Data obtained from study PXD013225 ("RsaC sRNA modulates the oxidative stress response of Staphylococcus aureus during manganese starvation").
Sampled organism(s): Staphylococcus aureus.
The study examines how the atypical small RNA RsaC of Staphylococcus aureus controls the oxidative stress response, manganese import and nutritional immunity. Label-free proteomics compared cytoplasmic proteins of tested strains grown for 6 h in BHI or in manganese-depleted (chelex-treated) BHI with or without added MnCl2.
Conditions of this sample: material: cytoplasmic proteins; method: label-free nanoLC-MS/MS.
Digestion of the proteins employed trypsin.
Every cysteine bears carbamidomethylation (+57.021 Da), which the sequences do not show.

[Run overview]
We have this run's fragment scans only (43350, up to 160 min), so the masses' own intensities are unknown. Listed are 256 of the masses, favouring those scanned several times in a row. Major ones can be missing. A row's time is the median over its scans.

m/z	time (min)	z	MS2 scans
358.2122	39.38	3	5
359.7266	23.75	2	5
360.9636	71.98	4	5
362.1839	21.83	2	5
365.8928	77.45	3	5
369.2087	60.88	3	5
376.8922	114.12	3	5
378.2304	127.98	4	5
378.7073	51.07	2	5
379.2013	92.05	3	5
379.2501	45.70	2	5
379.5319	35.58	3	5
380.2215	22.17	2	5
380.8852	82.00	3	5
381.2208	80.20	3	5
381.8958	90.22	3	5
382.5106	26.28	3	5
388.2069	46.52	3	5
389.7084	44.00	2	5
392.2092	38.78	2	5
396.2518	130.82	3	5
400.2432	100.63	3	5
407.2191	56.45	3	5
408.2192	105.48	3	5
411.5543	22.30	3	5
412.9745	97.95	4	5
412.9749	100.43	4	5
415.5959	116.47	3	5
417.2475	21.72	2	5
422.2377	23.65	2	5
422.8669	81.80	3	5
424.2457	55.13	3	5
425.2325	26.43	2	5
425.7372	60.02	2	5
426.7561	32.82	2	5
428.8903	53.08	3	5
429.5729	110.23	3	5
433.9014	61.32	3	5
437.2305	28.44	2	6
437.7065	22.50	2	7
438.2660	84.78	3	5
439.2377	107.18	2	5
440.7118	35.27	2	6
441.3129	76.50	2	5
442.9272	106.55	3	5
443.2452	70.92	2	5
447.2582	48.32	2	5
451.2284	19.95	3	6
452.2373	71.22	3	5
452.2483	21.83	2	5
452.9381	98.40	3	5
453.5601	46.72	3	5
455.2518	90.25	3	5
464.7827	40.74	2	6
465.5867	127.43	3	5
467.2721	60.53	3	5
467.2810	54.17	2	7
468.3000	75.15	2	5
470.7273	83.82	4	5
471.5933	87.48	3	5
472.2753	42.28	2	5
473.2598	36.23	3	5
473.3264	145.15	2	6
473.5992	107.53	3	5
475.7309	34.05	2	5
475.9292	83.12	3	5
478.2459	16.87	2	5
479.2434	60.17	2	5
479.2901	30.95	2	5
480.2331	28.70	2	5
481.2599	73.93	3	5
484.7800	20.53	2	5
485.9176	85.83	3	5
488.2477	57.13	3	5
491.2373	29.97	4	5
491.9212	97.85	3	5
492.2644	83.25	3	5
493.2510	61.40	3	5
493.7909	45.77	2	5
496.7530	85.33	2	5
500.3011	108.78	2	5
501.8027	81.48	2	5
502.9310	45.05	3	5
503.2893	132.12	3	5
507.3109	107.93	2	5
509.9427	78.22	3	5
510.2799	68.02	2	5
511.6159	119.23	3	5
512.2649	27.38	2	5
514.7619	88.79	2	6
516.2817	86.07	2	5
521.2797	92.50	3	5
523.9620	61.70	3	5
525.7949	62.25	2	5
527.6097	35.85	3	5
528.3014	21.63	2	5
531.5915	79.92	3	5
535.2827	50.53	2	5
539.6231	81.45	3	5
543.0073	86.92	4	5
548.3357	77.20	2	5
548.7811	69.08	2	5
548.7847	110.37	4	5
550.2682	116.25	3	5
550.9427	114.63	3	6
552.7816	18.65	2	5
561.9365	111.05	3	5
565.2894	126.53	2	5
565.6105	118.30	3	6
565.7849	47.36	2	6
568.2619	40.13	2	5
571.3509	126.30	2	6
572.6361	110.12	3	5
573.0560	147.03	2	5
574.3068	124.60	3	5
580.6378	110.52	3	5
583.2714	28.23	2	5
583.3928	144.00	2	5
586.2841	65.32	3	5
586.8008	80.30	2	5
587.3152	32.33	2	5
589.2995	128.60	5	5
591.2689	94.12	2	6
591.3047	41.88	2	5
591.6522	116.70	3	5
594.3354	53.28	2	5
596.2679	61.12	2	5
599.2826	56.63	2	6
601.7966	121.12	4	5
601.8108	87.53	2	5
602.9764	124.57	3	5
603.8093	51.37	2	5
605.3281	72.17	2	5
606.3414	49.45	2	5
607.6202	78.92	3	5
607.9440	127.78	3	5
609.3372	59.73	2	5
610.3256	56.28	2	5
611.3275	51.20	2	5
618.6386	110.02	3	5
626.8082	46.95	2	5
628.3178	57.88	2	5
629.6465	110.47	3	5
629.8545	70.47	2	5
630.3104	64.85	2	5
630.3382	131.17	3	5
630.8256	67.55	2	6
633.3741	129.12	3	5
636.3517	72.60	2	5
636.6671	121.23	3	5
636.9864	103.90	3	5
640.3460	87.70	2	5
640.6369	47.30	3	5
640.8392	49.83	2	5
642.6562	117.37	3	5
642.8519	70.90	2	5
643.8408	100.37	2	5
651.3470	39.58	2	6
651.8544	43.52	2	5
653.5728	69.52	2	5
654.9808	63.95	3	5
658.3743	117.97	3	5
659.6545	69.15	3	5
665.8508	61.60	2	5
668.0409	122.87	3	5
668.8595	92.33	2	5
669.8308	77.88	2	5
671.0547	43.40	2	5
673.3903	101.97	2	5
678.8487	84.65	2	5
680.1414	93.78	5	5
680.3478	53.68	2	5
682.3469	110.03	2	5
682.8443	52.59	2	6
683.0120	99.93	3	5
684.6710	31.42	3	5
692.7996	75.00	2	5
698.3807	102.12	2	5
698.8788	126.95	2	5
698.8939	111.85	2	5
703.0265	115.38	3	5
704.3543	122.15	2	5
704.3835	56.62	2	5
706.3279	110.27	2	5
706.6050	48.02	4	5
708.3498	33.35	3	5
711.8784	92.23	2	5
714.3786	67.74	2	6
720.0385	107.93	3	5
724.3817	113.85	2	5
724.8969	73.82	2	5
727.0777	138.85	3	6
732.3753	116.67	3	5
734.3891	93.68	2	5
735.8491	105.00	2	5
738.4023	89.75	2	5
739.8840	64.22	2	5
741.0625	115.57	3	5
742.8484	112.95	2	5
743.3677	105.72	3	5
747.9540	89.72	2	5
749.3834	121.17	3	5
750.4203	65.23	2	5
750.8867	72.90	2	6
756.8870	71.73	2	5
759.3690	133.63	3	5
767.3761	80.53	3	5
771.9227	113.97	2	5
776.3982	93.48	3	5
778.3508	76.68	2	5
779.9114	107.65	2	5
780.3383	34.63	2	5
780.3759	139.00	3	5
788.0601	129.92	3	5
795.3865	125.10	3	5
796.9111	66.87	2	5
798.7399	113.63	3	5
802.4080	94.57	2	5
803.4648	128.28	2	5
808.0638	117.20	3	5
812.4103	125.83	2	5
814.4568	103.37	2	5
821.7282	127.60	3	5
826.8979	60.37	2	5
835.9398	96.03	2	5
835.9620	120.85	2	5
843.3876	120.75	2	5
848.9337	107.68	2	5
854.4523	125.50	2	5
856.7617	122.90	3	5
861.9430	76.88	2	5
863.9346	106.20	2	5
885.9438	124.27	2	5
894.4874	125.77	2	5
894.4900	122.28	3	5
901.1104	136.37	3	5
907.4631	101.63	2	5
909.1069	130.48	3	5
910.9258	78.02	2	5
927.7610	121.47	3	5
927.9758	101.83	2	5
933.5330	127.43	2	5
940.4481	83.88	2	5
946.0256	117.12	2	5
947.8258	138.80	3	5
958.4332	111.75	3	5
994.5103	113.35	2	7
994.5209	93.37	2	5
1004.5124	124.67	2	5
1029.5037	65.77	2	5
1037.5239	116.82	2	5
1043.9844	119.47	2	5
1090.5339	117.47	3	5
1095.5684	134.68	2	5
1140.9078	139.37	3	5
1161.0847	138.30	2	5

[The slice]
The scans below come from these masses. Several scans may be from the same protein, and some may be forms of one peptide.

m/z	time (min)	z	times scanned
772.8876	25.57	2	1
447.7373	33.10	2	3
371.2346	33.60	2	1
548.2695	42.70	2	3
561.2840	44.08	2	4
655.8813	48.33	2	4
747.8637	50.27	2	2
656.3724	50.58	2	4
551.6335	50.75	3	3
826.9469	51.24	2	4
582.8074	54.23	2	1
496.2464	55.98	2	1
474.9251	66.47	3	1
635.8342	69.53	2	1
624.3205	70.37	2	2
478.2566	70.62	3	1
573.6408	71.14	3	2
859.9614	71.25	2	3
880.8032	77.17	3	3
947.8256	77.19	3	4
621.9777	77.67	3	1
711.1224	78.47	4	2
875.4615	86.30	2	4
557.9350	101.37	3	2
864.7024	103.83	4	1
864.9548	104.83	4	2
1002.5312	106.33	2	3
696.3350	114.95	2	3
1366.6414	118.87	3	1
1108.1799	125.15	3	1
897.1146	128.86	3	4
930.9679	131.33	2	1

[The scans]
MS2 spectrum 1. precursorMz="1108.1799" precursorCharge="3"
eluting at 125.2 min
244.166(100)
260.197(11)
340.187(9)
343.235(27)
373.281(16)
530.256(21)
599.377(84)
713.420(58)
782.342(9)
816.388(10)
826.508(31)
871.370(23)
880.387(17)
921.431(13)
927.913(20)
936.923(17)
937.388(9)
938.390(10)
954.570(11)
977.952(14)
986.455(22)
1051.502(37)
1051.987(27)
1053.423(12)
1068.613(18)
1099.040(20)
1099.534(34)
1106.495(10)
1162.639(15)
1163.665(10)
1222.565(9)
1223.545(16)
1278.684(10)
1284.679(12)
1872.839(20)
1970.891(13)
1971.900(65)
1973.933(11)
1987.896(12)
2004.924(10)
Proposed sequence: TNTNVTNAGYSLVDDEDDNSENQINPELIK - fairly high
Protein: a variant or close relative of Bifunctional autolysin (atl, P0C5Z8)
Peak labels: {"y5+": 599.38, "y6+": 713.42, "y7+": 826.51, "b5+": 530.26, "y16-H2O++": 927.91, "y16+": 1872.84, "y9+": 1068.61, "y16++": 936.92, "y3+": 373.28, "y11+": 1284.68, "y17+": 1987.90, "y8+": 954.57, "y2+": 260.20, "b8+": 816.39, "b11-NH3+": 1106.50, "int. PEL": 340.19}

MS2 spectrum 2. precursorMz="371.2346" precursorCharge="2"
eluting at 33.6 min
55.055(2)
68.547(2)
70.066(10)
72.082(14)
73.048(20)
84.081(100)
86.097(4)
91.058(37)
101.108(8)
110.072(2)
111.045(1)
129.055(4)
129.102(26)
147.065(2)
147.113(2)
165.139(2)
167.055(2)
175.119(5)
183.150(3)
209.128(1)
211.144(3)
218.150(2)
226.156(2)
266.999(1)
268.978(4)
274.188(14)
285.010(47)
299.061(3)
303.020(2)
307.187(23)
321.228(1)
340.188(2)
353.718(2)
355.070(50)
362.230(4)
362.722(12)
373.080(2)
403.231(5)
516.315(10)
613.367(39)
Proposed sequence: KAVAQPK - medium
Protein: Bifunctional autolysin (atl, P0C5Z8), if the peptide is right
Peak labels: {"immonium K-NH3": 84.08, "y6+": 613.37, "y1-H2O+": 129.10, "y6++": 307.19, "immonium V": 72.08, "precursor-NH3++": 362.72, "immonium P": 70.07, "a1+": 101.11, "precursor-H2O++": 362.23, "y1+": 147.11, "y2-H2O+": 226.16}

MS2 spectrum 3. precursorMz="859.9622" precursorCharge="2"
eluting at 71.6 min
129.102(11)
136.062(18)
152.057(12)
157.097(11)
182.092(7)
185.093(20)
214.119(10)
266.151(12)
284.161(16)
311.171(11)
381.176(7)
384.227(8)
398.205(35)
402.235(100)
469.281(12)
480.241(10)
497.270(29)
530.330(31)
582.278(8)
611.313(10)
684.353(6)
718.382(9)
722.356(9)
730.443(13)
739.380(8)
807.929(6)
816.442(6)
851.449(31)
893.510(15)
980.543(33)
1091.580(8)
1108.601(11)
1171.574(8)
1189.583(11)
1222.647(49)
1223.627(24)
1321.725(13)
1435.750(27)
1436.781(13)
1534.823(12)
Proposed sequence: SPVNVNQSYSIKPGTK - fairly high
Protein: a variant or close relative of Bifunctional autolysin (atl, P0C5Z8)
Peak labels: {"y4+": 402.24, "y11+": 1222.65, "b4+": 398.21, "y9+": 980.54, "y5+": 530.33, "precursor-NH3++": 851.45, "b5+": 497.27, "y13+": 1435.75, "b2+": 185.09, "b3+": 284.16, "y8+": 893.51, "y7+": 730.44, "y12+": 1321.73, "y14+": 1534.82, "b3-H2O+": 266.15, "int. PVN": 311.17, "b11+": 1189.58, "y10+": 1108.60, "a2+": 157.10, "y1-H2O+": 129.10, "int. VN": 214.12, "b6+": 611.31, "b5-NH3+": 480.24, "y13++": 718.38, "b7-NH3+": 722.36, "y10-NH3+": 1091.58, "b11-H2O+": 1171.57, "y4-H2O+": 384.23, "b7+": 739.38, "b4-NH3+": 381.18, "y15-NH3++": 807.93, "y15++": 816.44}

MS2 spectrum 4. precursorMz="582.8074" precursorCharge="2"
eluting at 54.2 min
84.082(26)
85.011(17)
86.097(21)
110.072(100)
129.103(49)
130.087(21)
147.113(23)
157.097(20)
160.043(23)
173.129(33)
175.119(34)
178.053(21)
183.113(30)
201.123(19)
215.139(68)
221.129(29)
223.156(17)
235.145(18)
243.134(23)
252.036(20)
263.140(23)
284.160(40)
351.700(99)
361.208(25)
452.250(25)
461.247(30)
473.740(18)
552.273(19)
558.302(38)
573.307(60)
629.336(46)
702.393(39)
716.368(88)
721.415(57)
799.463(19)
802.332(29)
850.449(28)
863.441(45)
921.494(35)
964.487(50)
Proposed sequence: VTTFSASAQPR - fairly high
Protein: Bifunctional autolysin (atl, P0C5Z8)
Peak labels: {"y7+": 716.37, "y9+": 964.49, "y6+": 629.34, "y8+": 863.44, "b3-H2O+": 284.16, "y5+": 558.30, "y1+": 175.12, "a2+": 173.13, "b2-H2O+": 183.11, "b2+": 201.12, "y9-H2O++": 473.74}

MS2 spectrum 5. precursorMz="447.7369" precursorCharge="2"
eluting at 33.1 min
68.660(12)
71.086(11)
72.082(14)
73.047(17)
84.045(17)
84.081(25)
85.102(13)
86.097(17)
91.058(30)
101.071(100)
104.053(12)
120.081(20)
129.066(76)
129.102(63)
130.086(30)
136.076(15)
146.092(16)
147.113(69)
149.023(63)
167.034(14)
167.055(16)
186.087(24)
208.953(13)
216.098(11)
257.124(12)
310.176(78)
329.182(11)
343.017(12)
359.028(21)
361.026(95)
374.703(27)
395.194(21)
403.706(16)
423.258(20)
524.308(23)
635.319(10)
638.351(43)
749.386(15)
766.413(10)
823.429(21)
Proposed sequence: AGQNTLYK - high
Protein: Bifunctional autolysin (atl, P0C5Z8)
Peak labels: {"a2+": 101.07, "y2+": 310.18, "b2+": 129.07, "y1+": 147.11, "y1-H2O+": 129.10, "y5+": 638.35, "y1-NH3+": 130.09, "y6-H2O++": 374.70, "immonium K-NH3": 84.08, "int. GQ": 186.09, "y4+": 524.31, "y7+": 823.43, "y3+": 423.26, "immonium L/I": 86.10, "immonium Q-NH3": 84.05, "y7-NH3++": 403.71, "y6-NH3+": 749.39, "immonium Y": 136.08, "b3+": 257.12, "int. NT": 216.10, "int. NTL": 329.18, "y6+": 766.41}

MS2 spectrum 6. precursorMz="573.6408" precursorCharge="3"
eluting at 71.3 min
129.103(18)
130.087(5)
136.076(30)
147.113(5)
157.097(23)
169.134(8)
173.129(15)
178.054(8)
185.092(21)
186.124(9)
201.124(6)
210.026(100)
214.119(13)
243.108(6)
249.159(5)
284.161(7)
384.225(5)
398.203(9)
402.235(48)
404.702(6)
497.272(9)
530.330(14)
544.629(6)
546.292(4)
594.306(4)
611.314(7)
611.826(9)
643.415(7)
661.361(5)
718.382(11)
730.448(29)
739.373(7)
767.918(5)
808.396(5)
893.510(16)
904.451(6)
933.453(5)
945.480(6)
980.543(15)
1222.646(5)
Same neutral mass as scan 3, at another charge and at about the same time. Recurring here: scan 3's b7+, y4+, y5+, y7+, y8+, y9+, y11+ and y13++.
Proposed sequence: SPVNVNQSYSIKPGTK - high
Protein: a variant or close relative of Bifunctional autolysin (atl, P0C5Z8)
Peak labels: {"y4+": 402.24, "immonium Y": 136.08, "y7+": 730.45, "a2+": 157.10, "b2+": 185.09, "y1-H2O+": 129.10, "y8+": 893.51, "y9+": 980.54, "int. SI-CO": 173.13, "y5+": 530.33, "int. VN": 214.12, "y13++": 718.38, "int. VN-CO": 186.12, "y11++": 611.83, "b5+": 497.27, "b4+": 398.20, "b3+": 284.16, "y6+": 643.42, "b6+": 611.31, "b7+": 739.37, "y15+++": 544.63, "int. NQ": 243.11, "int. SI": 201.12, "y4-H2O+": 384.23, "y11+": 1222.65, "y12++": 661.36, "y14++": 767.92, "y1+": 147.11, "y1-NH3+": 130.09, "b8-H2O+": 808.40, "y10-NH3++": 546.29}

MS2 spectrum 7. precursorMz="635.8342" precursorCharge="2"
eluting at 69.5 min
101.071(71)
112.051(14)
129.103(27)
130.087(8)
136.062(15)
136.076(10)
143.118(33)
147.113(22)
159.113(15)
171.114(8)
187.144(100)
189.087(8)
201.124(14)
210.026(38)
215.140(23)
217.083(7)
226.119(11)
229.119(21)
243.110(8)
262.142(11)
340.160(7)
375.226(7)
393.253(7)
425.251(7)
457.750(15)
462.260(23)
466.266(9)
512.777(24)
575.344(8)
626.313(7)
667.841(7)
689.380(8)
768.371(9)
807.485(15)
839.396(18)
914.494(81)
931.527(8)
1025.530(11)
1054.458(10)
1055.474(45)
Proposed sequence: LDQPQNISIDK - high
Protein: Bifunctional autolysin (atl, P0C5Z8)
Peak labels: {"y8+": 914.49, "immonium Q": 101.07, "y1-H2O+": 129.10, "y9-H2O++": 512.78, "y4+": 462.26, "y1+": 147.11, "b2+": 229.12, "y8++": 457.75, "a2+": 201.12, "y2+": 262.14, "y9-NH3+": 1025.53, "y1-NH3+": 130.09, "y5+": 575.34, "y6+": 689.38, "y3+": 375.23, "int. PQN": 340.16}

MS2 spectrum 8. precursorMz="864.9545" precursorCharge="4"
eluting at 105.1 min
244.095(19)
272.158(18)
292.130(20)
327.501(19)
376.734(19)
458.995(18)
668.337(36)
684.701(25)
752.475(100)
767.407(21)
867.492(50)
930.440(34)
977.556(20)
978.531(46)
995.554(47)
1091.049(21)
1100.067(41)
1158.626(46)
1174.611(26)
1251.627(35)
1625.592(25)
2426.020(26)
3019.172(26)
Proposed sequence: ATTEQAKAEVKNPTQNISGTQVYQDPAIVQPK as its M+2 isotope - low
Protein: Bifunctional autolysin (atl, P0C5Z8), if the peptide is right
Peak labels: {"y7+": 752.48, "y8+": 867.49, "y9+": 995.55, "y9-NH3+": 978.53, "y10+": 1158.63, "b9+": 930.44, "b21-NH3++": 1091.05, "int. YQ": 292.13, "y9-H2O+": 977.56, "y7++": 376.73, "int. QD": 244.10}

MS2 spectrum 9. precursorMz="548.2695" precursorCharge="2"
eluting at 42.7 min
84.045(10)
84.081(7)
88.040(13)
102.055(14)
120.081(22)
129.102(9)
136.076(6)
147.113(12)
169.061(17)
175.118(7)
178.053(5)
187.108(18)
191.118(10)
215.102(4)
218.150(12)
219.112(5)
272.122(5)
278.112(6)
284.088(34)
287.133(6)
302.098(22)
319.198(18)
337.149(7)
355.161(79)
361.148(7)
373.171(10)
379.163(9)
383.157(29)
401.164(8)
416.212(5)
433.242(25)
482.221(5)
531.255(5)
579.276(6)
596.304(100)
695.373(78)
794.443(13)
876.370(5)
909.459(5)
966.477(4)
Proposed sequence: EGDVVYNTAK - high
Protein: Bifunctional autolysin (atl, P0C5Z8)
Peak labels: {"y5+": 596.30, "y6+": 695.37, "b3-H2O+": 284.09, "b4-H2O+": 383.16, "y4+": 433.24, "b3+": 302.10, "int. DV-CO": 187.11, "y3+": 319.20, "b2-H2O+": 169.06, "a1+": 102.06, "immonium D": 88.04, "y7+": 794.44, "y1+": 147.11, "y2+": 218.15, "a4+": 373.17, "immonium E-H2O": 84.05, "y1-H2O+": 129.10, "int. YNT": 379.16, "b4+": 401.16, "immonium K-NH3": 84.08, "int. YN": 278.11, "immonium Y": 136.08, "y5-NH3+": 579.28, "int. NTA": 287.13, "y4-NH3+": 416.21, "b5-H2O+": 482.22, "y8+": 909.46, "int. GDV": 272.12, "int. DV": 215.10}

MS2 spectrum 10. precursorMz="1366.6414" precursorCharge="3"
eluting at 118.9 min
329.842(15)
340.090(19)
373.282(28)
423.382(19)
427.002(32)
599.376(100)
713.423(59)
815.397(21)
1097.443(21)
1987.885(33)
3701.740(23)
Proposed sequence: STSTTAPKTNTNVTNAGYSLVDDEDDNSENQINPELIK as its M+2 isotope - very low; else STSTTAPKTNTNVTN[+0.9840]AGYSLVDDEDDNSENQINPELIK as its M+1 isotope - very low; else STSTTAPKTN[+0.9840]TNVTNAGYSLVDDEDDNSENQINPELIK as its M+1 isotope - very low; else STSTTAPKTNTN[+0.9840]VTNAGYSLVDDEDDNSENQINPELIK as its M+1 isotope - very low
Deamidation and a 13C precursor both add about 1 Da.
Protein: a variant or close relative of Bifunctional autolysin (atl, P0C5Z8), if the peptide is right
Peak labels (first sequence): {"y5+": 599.38, "y6+": 713.42, "y17+": 1987.89, "y3+": 373.28, "y34-H2O+": 3701.74, "b17-NH3++": 815.40}

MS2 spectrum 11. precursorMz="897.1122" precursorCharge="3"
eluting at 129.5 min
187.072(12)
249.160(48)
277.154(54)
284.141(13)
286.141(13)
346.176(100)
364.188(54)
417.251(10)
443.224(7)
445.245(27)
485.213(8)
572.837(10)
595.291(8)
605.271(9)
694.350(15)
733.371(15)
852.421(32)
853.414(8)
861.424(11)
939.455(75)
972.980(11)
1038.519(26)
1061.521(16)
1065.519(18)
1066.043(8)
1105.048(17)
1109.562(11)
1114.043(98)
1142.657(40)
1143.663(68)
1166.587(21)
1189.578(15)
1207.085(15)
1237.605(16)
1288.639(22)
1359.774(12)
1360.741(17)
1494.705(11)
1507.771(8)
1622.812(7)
Proposed sequence: LYSVPWGTYKQEAGAVSGTGNQTFK - high
Protein: Bifunctional autolysin (atl, P0C5Z8)
Peak labels: {"b3-H2O+": 346.18, "y21++": 1114.04, "y9+": 939.46, "b2+": 277.15, "b3+": 364.19, "a2+": 249.16, "y8+": 852.42, "b4-H2O+": 445.25, "y10+": 1038.52, "y24++": 1288.64, "y12+": 1166.59, "y20++": 1065.52, "y21-H2O++": 1105.05, "y13+": 1237.61, "y6+": 694.35, "y23++": 1207.09, "b23-H2O++": 1189.58, "int. PWGTYK": 733.37, "int. PW": 284.14, "y15+": 1494.71, "y11+": 1109.56, "int. PWGTY": 605.27, "y16+": 1622.81}

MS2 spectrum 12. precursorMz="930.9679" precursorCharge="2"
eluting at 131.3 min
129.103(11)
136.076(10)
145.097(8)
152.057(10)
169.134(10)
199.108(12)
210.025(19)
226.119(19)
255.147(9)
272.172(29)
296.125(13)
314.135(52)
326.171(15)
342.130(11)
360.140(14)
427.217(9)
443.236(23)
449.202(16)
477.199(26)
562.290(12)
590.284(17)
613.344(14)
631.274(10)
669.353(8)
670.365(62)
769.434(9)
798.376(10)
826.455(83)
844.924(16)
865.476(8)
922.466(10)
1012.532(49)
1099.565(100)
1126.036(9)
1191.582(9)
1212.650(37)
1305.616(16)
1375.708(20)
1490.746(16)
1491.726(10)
Proposed sequence: TAPTDYLSWGVGAVGNPR - high
Protein: Bifunctional autolysin (atl, P0C5Z8)
Peak labels: {"y11+": 1099.57, "y9+": 826.46, "y7+": 670.37, "int. PTD": 314.14, "y10+": 1012.53, "y12+": 1212.65, "y2+": 272.17, "int. PTDY": 477.20, "y4+": 443.24, "y13+": 1375.71, "int. PTDYL": 590.28, "y16++": 844.92, "y14+": 1490.75, "y6+": 613.34, "int. PTD-H2O": 296.13, "int. PT": 199.11, "b6-H2O+": 631.27, "immonium Y": 136.08, "y8+": 769.43, "y2-NH3+": 255.15, "a2+": 145.10}

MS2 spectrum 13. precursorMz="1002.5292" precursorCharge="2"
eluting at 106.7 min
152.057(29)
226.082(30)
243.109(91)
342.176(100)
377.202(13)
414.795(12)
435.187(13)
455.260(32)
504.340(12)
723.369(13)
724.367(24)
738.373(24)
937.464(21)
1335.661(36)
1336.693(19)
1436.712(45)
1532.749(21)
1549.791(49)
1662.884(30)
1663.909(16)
Proposed sequence: NQVILTGNNIAQGTFNATK - fairly high
Protein: Bifunctional autolysin (atl, P0C5Z8)
Peak labels: {"b3+": 342.18, "b2+": 243.11, "y15+": 1549.79, "y14+": 1436.71, "y13+": 1335.66, "b4+": 455.26, "b2-NH3+": 226.08, "y16+": 1662.88, "y7+": 738.37, "y9+": 937.46, "y15-NH3+": 1532.75}

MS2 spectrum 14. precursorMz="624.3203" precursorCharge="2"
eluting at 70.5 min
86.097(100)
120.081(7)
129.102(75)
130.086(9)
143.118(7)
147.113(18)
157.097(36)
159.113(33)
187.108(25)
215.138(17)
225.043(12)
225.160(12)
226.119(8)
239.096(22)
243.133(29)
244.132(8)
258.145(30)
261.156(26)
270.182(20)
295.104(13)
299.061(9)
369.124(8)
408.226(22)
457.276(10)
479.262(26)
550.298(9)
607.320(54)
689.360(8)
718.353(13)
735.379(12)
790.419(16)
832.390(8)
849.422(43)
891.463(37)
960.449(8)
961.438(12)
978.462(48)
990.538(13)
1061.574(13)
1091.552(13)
Proposed sequence: GVLENQGAAFNK - high
Protein: Bifunctional autolysin (atl, P0C5Z8)
Peak labels: {"immonium L/I": 86.10, "a2+": 129.10, "y6+": 607.32, "y9+": 978.46, "y8+": 849.42, "b2+": 157.10, "int. LE": 243.13, "y4+": 479.26, "y2+": 261.16, "y3+": 408.23, "b3+": 270.18, "y1+": 147.11, "int. LE-CO": 215.14, "y7-NH3+": 718.35, "y10+": 1091.55, "y7+": 735.38, "y9-NH3+": 961.44, "y5+": 550.30, "y1-NH3+": 130.09, "y8-NH3+": 832.39, "y9-H2O+": 960.45, "y2-NH3+": 244.13, "immonium F": 120.08}

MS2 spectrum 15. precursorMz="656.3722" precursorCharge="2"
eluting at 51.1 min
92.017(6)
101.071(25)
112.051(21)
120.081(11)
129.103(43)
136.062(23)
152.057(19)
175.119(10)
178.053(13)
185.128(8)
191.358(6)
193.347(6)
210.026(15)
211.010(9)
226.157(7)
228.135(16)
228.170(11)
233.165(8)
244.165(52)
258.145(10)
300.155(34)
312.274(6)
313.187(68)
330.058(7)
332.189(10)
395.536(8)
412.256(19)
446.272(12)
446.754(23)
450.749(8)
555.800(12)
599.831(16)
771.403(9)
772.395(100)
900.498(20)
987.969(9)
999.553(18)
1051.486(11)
Proposed sequence: IAQVKPNN[+0.9840]TGIR - medium; else IAQVKPN[+0.9840]NTGIR - very low
The peaks do not settle the modification site.
Protein: Bifunctional autolysin (atl, P0C5Z8)
Peak labels (first sequence): {"y7+": 772.40, "b3+": 313.19, "immonium Q": 101.07, "y8+": 900.50, "b4+": 412.26, "y9+": 999.55, "y11++": 599.83, "int. QV": 228.14, "y4+": 446.27, "y10-NH3++": 555.80, "int. VK": 228.17, "y1+": 175.12, "b2+": 185.13, "y8++": 450.75, "int. KP": 226.16}

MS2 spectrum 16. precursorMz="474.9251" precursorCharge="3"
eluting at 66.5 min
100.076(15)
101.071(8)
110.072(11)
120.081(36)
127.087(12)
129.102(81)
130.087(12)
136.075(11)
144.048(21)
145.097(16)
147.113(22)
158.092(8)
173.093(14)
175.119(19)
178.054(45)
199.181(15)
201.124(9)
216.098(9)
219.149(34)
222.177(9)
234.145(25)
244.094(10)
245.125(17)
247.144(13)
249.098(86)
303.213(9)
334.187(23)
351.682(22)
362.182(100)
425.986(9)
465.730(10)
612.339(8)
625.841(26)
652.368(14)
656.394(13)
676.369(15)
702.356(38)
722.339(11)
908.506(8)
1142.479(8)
Proposed sequence: ATNEVQKTFAVSK - high
Protein: Bifunctional autolysin (atl, P0C5Z8)
Peak labels: {"y1-H2O+": 129.10, "immonium F": 120.08, "y11++": 625.84, "y2+": 234.15, "y1+": 147.11, "a2+": 145.10, "y12++": 676.37, "y6+": 652.37, "b2+": 173.09, "y1-NH3+": 130.09, "immonium Q": 101.07}

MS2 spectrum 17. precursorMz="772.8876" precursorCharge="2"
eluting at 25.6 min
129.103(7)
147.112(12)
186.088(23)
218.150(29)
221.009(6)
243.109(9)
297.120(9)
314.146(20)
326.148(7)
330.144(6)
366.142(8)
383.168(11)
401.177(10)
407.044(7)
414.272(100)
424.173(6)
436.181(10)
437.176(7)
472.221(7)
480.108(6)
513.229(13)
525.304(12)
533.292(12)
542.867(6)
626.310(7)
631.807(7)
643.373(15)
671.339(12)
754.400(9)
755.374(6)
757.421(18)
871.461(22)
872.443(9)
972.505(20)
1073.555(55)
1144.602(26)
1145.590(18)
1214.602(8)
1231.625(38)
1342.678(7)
Proposed sequence: ANQSATTNNTQPVAK - high
Protein: Bifunctional autolysin (atl, P0C5Z8)
Peak labels: {"y4+": 414.27, "y10+": 1073.56, "y12+": 1231.63, "y2+": 218.15, "y11+": 1144.60, "b2+": 186.09, "y8+": 871.46, "y9+": 972.51, "b3+": 314.15, "y7+": 757.42, "y6+": 643.37, "y13-H2O++": 671.34, "y1+": 147.11, "y5-NH3+": 525.30, "b4-H2O+": 383.17, "b4+": 401.18, "int. NQ": 243.11, "b3-NH3+": 297.12, "y12-NH3+": 1214.60, "b5+": 472.22, "y13-NH3+": 1342.68, "y1-H2O+": 129.10}

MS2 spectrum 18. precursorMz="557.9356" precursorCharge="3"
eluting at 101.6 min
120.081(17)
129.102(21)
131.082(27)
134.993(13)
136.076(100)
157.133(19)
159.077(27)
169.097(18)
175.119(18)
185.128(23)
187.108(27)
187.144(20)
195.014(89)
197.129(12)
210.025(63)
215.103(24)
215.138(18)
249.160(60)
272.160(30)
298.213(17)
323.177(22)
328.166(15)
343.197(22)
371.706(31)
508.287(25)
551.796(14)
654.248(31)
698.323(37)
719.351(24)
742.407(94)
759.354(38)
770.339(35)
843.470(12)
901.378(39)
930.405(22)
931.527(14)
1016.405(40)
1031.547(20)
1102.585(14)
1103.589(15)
Proposed sequence: YLGGTDHADPHGYLR - fairly high
Protein: Bifunctional autolysin (atl, P0C5Z8)
Peak labels: {"immonium Y": 136.08, "y6+": 742.41, "a2+": 249.16, "y13++": 698.32, "y6++": 371.71, "y4+": 508.29, "y5++": 323.18, "b9+": 930.41, "y1+": 175.12}

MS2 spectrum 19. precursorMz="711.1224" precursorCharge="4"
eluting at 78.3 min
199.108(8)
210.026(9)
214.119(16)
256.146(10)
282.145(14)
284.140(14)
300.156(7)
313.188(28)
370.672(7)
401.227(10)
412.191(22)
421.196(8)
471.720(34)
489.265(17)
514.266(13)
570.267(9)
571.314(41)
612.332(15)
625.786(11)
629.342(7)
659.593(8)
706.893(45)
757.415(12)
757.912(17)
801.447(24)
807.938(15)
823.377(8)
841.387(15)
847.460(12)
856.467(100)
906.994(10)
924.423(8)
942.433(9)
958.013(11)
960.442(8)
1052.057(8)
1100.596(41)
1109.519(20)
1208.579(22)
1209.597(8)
Proposed sequence: VAPWGTQSTTTPTTPSKPTTPSKPSTGK - fairly high
Protein: a variant or close relative of Bifunctional autolysin (atl, P0C5Z8)
Peak labels: {"y17++": 856.47, "y14++": 706.89, "y17+++": 571.31, "y11+": 1100.60, "int. PSK": 313.19, "y8+": 801.45, "y15++ iso1": 757.91, "y5+": 489.27, "int. PTTPSK": 612.33, "y16++": 807.94, "int. PW": 284.14, "int. TTP-H2O": 282.15, "y17-H2O++": 847.46, "y15++": 757.42, "int. PW-CO": 256.15, "y8++": 401.23, "y18++": 906.99, "int. PWGTQ": 570.27, "b12-H2O+": 1209.60, "int. TP": 199.11, "int. TTP": 300.16}

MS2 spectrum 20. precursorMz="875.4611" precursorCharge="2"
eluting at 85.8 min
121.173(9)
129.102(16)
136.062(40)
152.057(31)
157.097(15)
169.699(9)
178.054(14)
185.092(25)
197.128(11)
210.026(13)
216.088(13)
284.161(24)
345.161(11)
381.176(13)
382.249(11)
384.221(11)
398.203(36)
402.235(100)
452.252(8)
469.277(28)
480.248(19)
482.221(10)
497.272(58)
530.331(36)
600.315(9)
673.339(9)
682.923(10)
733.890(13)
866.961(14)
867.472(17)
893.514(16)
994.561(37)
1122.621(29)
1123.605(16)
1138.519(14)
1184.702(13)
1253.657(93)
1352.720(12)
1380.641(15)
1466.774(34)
Proposed sequence: SPVNVMQTYTVKPGTK - high
Protein: Bifunctional autolysin (atl, P0C5Z8)
Peak labels: {"y4+": 402.24, "y11+": 1253.66, "b5+": 497.27, "y9+": 994.56, "y5+": 530.33, "b4+": 398.20, "y13+": 1466.77, "y10+": 1122.62, "a5+": 469.28, "b2+": 185.09, "b3+": 284.16, "b5-NH3+": 480.25, "y8+": 893.51, "y1-H2O+": 129.10, "a2+": 157.10, "precursor-NH3++": 866.96, "b4-NH3+": 381.18, "y13++": 733.89, "y12+": 1352.72, "y4-H2O+": 384.22, "int. NVM": 345.16, "int. PV": 197.13, "int. VKPG": 382.25}

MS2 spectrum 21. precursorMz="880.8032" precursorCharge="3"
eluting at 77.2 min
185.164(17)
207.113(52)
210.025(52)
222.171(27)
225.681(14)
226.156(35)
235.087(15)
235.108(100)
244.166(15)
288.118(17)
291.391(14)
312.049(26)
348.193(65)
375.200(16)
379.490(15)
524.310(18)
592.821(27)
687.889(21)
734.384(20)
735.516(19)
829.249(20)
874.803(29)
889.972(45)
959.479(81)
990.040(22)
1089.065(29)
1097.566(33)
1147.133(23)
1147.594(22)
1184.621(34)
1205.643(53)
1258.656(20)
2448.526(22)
Proposed sequence: AYLVDTAKPTPTPTPKPSTPTTNNK - fairly high
Protein: a variant or close relative of Bifunctional autolysin (atl, P0C5Z8)
Peak labels: {"b2+": 235.11, "y9+": 959.48, "b3+": 348.19, "a2+": 207.11, "b17++": 889.97, "int. KP": 226.16, "y11+": 1184.62, "y21++": 1097.57, "precursor-H2O+++": 874.80, "y21-NH3++": 1089.07, "y11++": 592.82, "b7+": 734.38, "b12+": 1258.66, "int. DTA": 288.12, "y3+": 375.20}

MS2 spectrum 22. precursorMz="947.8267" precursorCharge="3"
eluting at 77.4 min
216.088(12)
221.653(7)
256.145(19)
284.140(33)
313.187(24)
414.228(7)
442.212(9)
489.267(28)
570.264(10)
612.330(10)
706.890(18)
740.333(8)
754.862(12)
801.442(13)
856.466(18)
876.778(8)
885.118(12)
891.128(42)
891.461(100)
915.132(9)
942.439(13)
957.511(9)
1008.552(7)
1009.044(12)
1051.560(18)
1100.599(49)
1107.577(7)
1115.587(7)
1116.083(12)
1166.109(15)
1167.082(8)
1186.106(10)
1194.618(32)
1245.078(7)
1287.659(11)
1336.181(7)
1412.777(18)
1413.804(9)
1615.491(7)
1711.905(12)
Same neutral mass as scan 19, in a different charge state. The peaks in common include scan 19's y5+, y8+, y11+, y14++ and y17++.
Proposed sequence: VAPWGTQSTTTPTTPSKPTTPSKPSTGK - fairly high
Protein: a variant or close relative of Bifunctional autolysin (atl, P0C5Z8)
Peak labels: {"y26+++ iso1": 891.46, "y11+": 1100.60, "y26+++": 891.13, "y24++": 1194.62, "y5+": 489.27, "int. PSK": 313.19, "y14++": 706.89, "y14+": 1412.78, "y17++": 856.47, "y21++": 1051.56, "y23++": 1166.11, "y8+": 801.44, "y17+": 1711.91, "y22++ iso1": 1116.08, "y25++": 1287.66, "int. PWGTQ": 570.26, "y24-NH3++": 1186.11, "y19++": 957.51, "int. PWGT": 442.21, "y26++": 1336.18, "y22++": 1115.59}

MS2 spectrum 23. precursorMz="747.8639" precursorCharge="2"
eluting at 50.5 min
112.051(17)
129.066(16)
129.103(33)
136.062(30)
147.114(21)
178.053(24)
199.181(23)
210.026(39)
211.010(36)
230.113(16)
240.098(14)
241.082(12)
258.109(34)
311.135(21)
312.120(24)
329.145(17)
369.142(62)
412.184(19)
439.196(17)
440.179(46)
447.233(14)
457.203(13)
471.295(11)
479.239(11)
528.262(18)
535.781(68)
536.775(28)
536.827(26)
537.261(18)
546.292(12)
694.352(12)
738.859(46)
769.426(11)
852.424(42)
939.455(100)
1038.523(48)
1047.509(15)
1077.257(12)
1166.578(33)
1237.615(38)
Against scan 11, the neutral mass is about 1194.60 Da lighter. The peaks in common include that scan's y6+, y8+, y9+, y10+, y12+ and y13+.
Proposed sequence: QEAGAVSGTGNQTFK - high
Protein: Bifunctional autolysin (atl, P0C5Z8)
Peak labels: {"y9+": 939.46, "b4-NH3+": 369.14, "y10+": 1038.52, "precursor-H2O++": 738.86, "b5-NH3+": 440.18, "y8+": 852.42, "y13+": 1237.62, "b2+": 258.11, "y12+": 1166.58, "y1-H2O+": 129.10, "b3-NH3+": 312.12, "y1+": 147.11, "b3-H2O+": 311.14, "b3+": 329.15, "b5-H2O+": 439.20, "a2+": 230.11, "int. AG": 129.07, "b2-H2O+": 240.10, "b5+": 457.20, "y6+": 694.35, "b2-NH3+": 241.08}

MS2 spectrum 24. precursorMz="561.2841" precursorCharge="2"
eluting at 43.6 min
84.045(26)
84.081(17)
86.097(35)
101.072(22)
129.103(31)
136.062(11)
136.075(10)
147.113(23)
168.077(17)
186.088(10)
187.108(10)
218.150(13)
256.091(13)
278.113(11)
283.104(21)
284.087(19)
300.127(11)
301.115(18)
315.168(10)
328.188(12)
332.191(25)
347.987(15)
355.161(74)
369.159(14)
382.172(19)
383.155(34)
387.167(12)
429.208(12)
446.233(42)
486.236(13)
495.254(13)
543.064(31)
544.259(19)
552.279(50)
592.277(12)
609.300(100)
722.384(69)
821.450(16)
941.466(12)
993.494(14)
Proposed sequence: QGDVIYNNAK - high
Protein: Bifunctional autolysin (atl, P0C5Z8)
Peak labels: {"y5+": 609.30, "y6+": 722.38, "precursor-H2O++": 552.28, "y4+": 446.23, "immonium L/I": 86.10, "b4-NH3+": 383.16, "y1-H2O+": 129.10, "immonium Q-NH3": 84.05, "y3+": 332.19, "y1+": 147.11, "a1+": 101.07, "b3-H2O+": 283.10, "b4-H2O+": 382.17, "b3-NH3+": 284.09, "b3+": 301.12, "immonium K-NH3": 84.08, "b2-H2O+": 168.08, "y7+": 821.45, "y9+": 993.49, "y2+": 218.15, "b5-H2O+": 495.25, "int. DVI": 328.19, "y5-NH3+": 592.28, "y4-NH3+": 429.21, "int. YN": 278.11, "int. NNA": 300.13, "y3-NH3+": 315.17, "b2+": 186.09, "immonium Y": 136.08}

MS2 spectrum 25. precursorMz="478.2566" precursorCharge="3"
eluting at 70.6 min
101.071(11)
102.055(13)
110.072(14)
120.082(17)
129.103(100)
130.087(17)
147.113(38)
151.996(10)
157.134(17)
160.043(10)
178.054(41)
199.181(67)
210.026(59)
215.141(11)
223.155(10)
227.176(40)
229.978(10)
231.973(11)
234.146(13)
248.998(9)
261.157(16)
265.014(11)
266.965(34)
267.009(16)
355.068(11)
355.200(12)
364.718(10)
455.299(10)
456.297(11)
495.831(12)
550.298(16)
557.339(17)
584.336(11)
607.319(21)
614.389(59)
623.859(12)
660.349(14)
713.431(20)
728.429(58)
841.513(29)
Against scan 14, the neutral mass is about 185.12 Da heavier. Shared peaks include scan 14's y1+, y2+, y5+ and y6+. Moved by the same mass: that scan's b3+ to 455.30 (b5+ here).
Proposed sequence: GKGVLENQGAAFNK - fairly high
Protein: Bifunctional autolysin (atl, P0C5Z8)
Peak labels: {"y1-H2O+": 129.10, "y1+": 147.11, "y6+": 607.32, "immonium F": 120.08, "y1-NH3+": 130.09, "y5+": 550.30, "y2+": 261.16, "immonium E": 102.06, "immonium Q": 101.07, "b6+": 584.34, "b5+": 455.30}

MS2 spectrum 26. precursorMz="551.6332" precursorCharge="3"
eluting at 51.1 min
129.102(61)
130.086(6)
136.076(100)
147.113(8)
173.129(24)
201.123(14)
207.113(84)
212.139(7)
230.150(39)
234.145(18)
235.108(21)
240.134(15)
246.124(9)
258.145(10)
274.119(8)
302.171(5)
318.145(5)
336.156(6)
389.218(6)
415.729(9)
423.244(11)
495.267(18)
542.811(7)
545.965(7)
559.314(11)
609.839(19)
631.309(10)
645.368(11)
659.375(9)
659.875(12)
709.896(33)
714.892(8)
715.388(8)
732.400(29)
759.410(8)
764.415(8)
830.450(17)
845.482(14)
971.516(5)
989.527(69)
Proposed sequence: AYTVTKPQTTQTVSK - high
Protein: Bifunctional autolysin (atl, P0C5Z8)
Peak labels: {"immonium Y": 136.08, "a2+": 207.11, "y9+": 989.53, "y1-H2O+": 129.10, "int. TK": 230.15, "y13++": 709.90, "int. TV-CO": 173.13, "b2+": 235.11, "y11++": 609.84, "y9++": 495.27, "y2+": 234.15, "int. TV": 201.12, "y12++ iso1": 659.88, "y10++": 559.31, "y12++": 659.38, "y7+": 764.42, "y1+": 147.11, "int. TK-H2O": 212.14, "y1-NH3+": 130.09, "b3+": 336.16, "y9-H2O+": 971.52, "b3-H2O+": 318.15, "int. TVT": 302.17}

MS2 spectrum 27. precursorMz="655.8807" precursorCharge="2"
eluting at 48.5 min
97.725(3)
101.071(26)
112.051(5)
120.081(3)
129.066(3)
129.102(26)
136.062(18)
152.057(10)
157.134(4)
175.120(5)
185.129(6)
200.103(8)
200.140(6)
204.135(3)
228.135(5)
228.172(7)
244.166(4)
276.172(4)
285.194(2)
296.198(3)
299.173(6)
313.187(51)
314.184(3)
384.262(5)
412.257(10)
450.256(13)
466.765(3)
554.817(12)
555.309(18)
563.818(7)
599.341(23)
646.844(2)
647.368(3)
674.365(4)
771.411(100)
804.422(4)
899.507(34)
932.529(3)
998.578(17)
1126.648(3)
Proposed sequence: IAQVKPNNTGIR - high
Protein: Bifunctional autolysin (atl, P0C5Z8)
Peak labels: {"y7+": 771.41, "b3+": 313.19, "y8+": 899.51, "immonium Q": 101.07, "y11++": 599.34, "y10-NH3++": 555.31, "y9+": 998.58, "y8++": 450.26, "y10-H2O++": 554.82, "b4+": 412.26, "int. AQ": 200.10, "y10++": 563.82, "int. VK": 228.17, "b2+": 185.13, "int. QV-CO": 200.14, "int. AQV": 299.17, "y1+": 175.12, "a4+": 384.26, "int. QV": 228.14, "a2+": 157.13, "y6+": 674.37, "precursor-NH3++": 647.37, "y10+": 1126.65, "a3+": 285.19}

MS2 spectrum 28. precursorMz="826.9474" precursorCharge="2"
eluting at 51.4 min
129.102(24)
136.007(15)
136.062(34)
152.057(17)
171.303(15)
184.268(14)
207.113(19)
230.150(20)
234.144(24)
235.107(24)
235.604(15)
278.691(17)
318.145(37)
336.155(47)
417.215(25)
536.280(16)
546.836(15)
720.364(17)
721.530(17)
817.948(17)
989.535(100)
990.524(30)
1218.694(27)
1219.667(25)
Same neutral mass as scan 26, at another charge and at about the same time. Recurring here: that scan's b2+, b3+, y2+ and y9+.
Proposed sequence: AYTVTKPQTTQTVSK - fairly high
Protein: Bifunctional autolysin (atl, P0C5Z8)
Peak labels: {"y9+": 989.54, "b3+": 336.16, "b3-H2O+": 318.15, "b9+": 990.52, "b4-H2O+": 417.22, "y2+": 234.14, "b2+": 235.11, "y1-H2O+": 129.10, "int. TK": 230.15, "a2+": 207.11, "precursor-H2O++": 817.95}

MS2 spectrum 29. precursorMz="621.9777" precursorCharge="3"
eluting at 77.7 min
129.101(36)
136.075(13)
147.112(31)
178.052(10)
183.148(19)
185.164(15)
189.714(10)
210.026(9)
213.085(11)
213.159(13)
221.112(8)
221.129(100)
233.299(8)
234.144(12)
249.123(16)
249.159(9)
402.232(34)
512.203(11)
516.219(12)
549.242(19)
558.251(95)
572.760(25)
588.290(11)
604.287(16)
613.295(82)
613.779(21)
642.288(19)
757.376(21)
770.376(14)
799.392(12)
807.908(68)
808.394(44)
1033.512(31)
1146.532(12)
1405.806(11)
Proposed sequence: none found

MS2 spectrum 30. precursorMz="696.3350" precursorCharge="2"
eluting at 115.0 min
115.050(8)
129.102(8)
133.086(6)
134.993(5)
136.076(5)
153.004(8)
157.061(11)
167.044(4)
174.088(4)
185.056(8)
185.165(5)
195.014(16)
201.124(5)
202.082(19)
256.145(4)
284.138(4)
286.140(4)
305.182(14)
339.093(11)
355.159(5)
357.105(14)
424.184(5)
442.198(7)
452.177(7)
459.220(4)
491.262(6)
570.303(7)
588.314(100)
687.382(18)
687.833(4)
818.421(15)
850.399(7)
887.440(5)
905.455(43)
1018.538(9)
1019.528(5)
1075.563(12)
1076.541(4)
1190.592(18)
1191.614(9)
Proposed sequence: SNN[+0.9840]GLSMVPWGTK - high
Protein: Bifunctional autolysin (atl, P0C5Z8)
Peak labels: {"y5+": 588.31, "y8+": 905.46, "b2+": 202.08, "y11+": 1190.59, "y6+": 687.38, "y7+": 818.42, "y3+": 305.18, "b4-NH3+": 357.11, "y10+": 1075.56, "y9+": 1018.54, "b2-NH3+": 185.06, "y1-H2O+": 129.10, "y5-H2O+": 570.30, "y4+": 491.26, "int. LS": 201.12, "y8-H2O+": 887.44, "a2+": 174.09, "int. N[+0.9840]GL": 286.14, "int. PW": 284.14, "int. PW-CO": 256.15}

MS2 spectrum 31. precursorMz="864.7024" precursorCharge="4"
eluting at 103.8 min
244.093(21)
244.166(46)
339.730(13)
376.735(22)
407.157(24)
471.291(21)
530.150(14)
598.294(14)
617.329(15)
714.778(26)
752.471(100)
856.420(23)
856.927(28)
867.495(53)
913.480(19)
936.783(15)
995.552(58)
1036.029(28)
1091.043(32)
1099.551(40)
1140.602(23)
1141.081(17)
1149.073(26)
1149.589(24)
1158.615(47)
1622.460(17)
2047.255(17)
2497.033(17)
Proposed sequence: ATTEQAKAEVKNPTQNISGTQVYQDPAIVQPK as its M+1 isotope - medium
Protein: Bifunctional autolysin (atl, P0C5Z8), if the peptide is right
Peak labels: {"y7+": 752.47, "y9+": 995.55, "y8+": 867.50, "y10+": 1158.62, "y2+": 244.17, "b21++": 1099.55, "b21-NH3++": 1091.04, "b16++ iso1": 856.93, "b22++": 1149.07, "y21++": 1149.59, "int. YQD": 407.16, "b11-NH3+": 1140.60, "b16++": 856.42, "y7++": 376.74, "int. QD": 244.09, "y4+": 471.29, "y21-NH3++": 1141.08}

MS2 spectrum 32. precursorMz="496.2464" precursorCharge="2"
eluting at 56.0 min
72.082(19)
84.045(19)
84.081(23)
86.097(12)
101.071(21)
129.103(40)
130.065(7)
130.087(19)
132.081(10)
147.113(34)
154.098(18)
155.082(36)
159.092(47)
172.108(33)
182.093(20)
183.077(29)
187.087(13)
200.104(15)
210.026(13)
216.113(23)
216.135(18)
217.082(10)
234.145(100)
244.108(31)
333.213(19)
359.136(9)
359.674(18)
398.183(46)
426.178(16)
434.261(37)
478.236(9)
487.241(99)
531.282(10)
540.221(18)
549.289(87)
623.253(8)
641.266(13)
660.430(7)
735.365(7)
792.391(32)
Proposed sequence: QAGWDTVSK - high
Protein: Bifunctional autolysin (atl, P0C5Z8)
Peak labels: {"y2+": 234.15, "precursor-H2O++": 487.24, "y5+": 549.29, "immonium W": 159.09, "y1-H2O+": 129.10, "y4+": 434.26, "y1+": 147.11, "a2+": 172.11, "y7+": 792.39, "int. GW": 244.11, "b2-NH3+": 183.08, "immonium K-NH3": 84.08, "int. GW-CO": 216.11, "a1+": 101.07, "b2-H2O+": 182.09, "immonium V": 72.08, "y1-NH3+": 130.09, "y3+": 333.21, "immonium Q-NH3": 84.05, "y6-NH3++": 359.67, "b5-H2O+": 540.22, "y2-H2O+": 216.14, "b4-NH3+": 426.18, "b2+": 200.10, "b6-H2O+": 641.27, "y5-H2O+": 531.28, "int. DT": 217.08, "int. GWD": 359.14, "y6+": 735.37}

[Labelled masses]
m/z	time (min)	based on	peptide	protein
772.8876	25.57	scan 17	ANQSATTNNTQPVAK	atl
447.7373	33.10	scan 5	AGQNTLYK	atl
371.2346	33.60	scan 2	KAVAQPK (uncertain)	atl, if the peptide is right
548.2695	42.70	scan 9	EGDVVYNTAK	atl
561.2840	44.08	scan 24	QGDVIYNNAK	atl
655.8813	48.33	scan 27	IAQVKPNNTGIR	atl
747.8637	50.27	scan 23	QEAGAVSGTGNQTFK	atl
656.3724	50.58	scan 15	IAQVKPNN[+0.9840]TGIR (site uncertain)	atl
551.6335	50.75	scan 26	AYTVTKPQTTQTVSK	atl
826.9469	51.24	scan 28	AYTVTKPQTTQTVSK	atl
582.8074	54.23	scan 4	VTTFSASAQPR	atl
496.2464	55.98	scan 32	QAGWDTVSK	atl
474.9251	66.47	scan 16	ATNEVQKTFAVSK	atl
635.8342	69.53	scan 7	LDQPQNISIDK	atl
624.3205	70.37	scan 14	GVLENQGAAFNK	atl
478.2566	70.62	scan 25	GKGVLENQGAAFNK	atl
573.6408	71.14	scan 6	SPVNVNQSYSIKPGTK	a variant or close relative of atl
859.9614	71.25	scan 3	SPVNVNQSYSIKPGTK	a variant or close relative of atl
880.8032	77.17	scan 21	AYLVDTAKPTPTPTPKPSTPTTNNK	a variant or close relative of atl
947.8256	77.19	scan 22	VAPWGTQSTTTPTTPSKPTTPSKPSTGK	a variant or close relative of atl
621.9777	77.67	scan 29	unassigned	-
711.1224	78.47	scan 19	VAPWGTQSTTTPTTPSKPTTPSKPSTGK	a variant or close relative of atl
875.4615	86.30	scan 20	SPVNVMQTYTVKPGTK	atl
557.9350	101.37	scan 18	YLGGTDHADPHGYLR	atl
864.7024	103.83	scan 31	ATTEQAKAEVKNPTQNISGTQVYQDPAIVQPK as its M+1 isotope (uncertain)	atl, if the peptide is right
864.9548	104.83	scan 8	ATTEQAKAEVKNPTQNISGTQVYQDPAIVQPK as its M+2 isotope (uncertain)	atl, if the peptide is right
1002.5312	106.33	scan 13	NQVILTGNNIAQGTFNATK	atl
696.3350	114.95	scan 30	SNN[+0.9840]GLSMVPWGTK	atl
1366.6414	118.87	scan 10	STSTTAPKTNTNVTNAGYSLVDDEDDNSENQINPELIK as its M+2 isotope (only a guess)	a variant or close relative of atl, if the peptide is right
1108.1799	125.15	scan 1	TNTNVTNAGYSLVDDEDDNSENQINPELIK	a variant or close relative of atl
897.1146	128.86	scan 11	LYSVPWGTYKQEAGAVSGTGNQTFK	atl
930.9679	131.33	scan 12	TAPTDYLSWGVGAVGNPR	atl

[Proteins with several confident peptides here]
- Scans 1, 3, 4, 5, 6, 7, 9, 11, 12, 13, 14, 15, 16, 17, 18, 19, 20, 21, 22, 23, 24, 25, 26, 27, 28, 30 and 32: 23 peptides of Bifunctional autolysin (atl, P0C5Z8) or of its close relatives. Scans 2, 8, 10 and 31 may belong here too.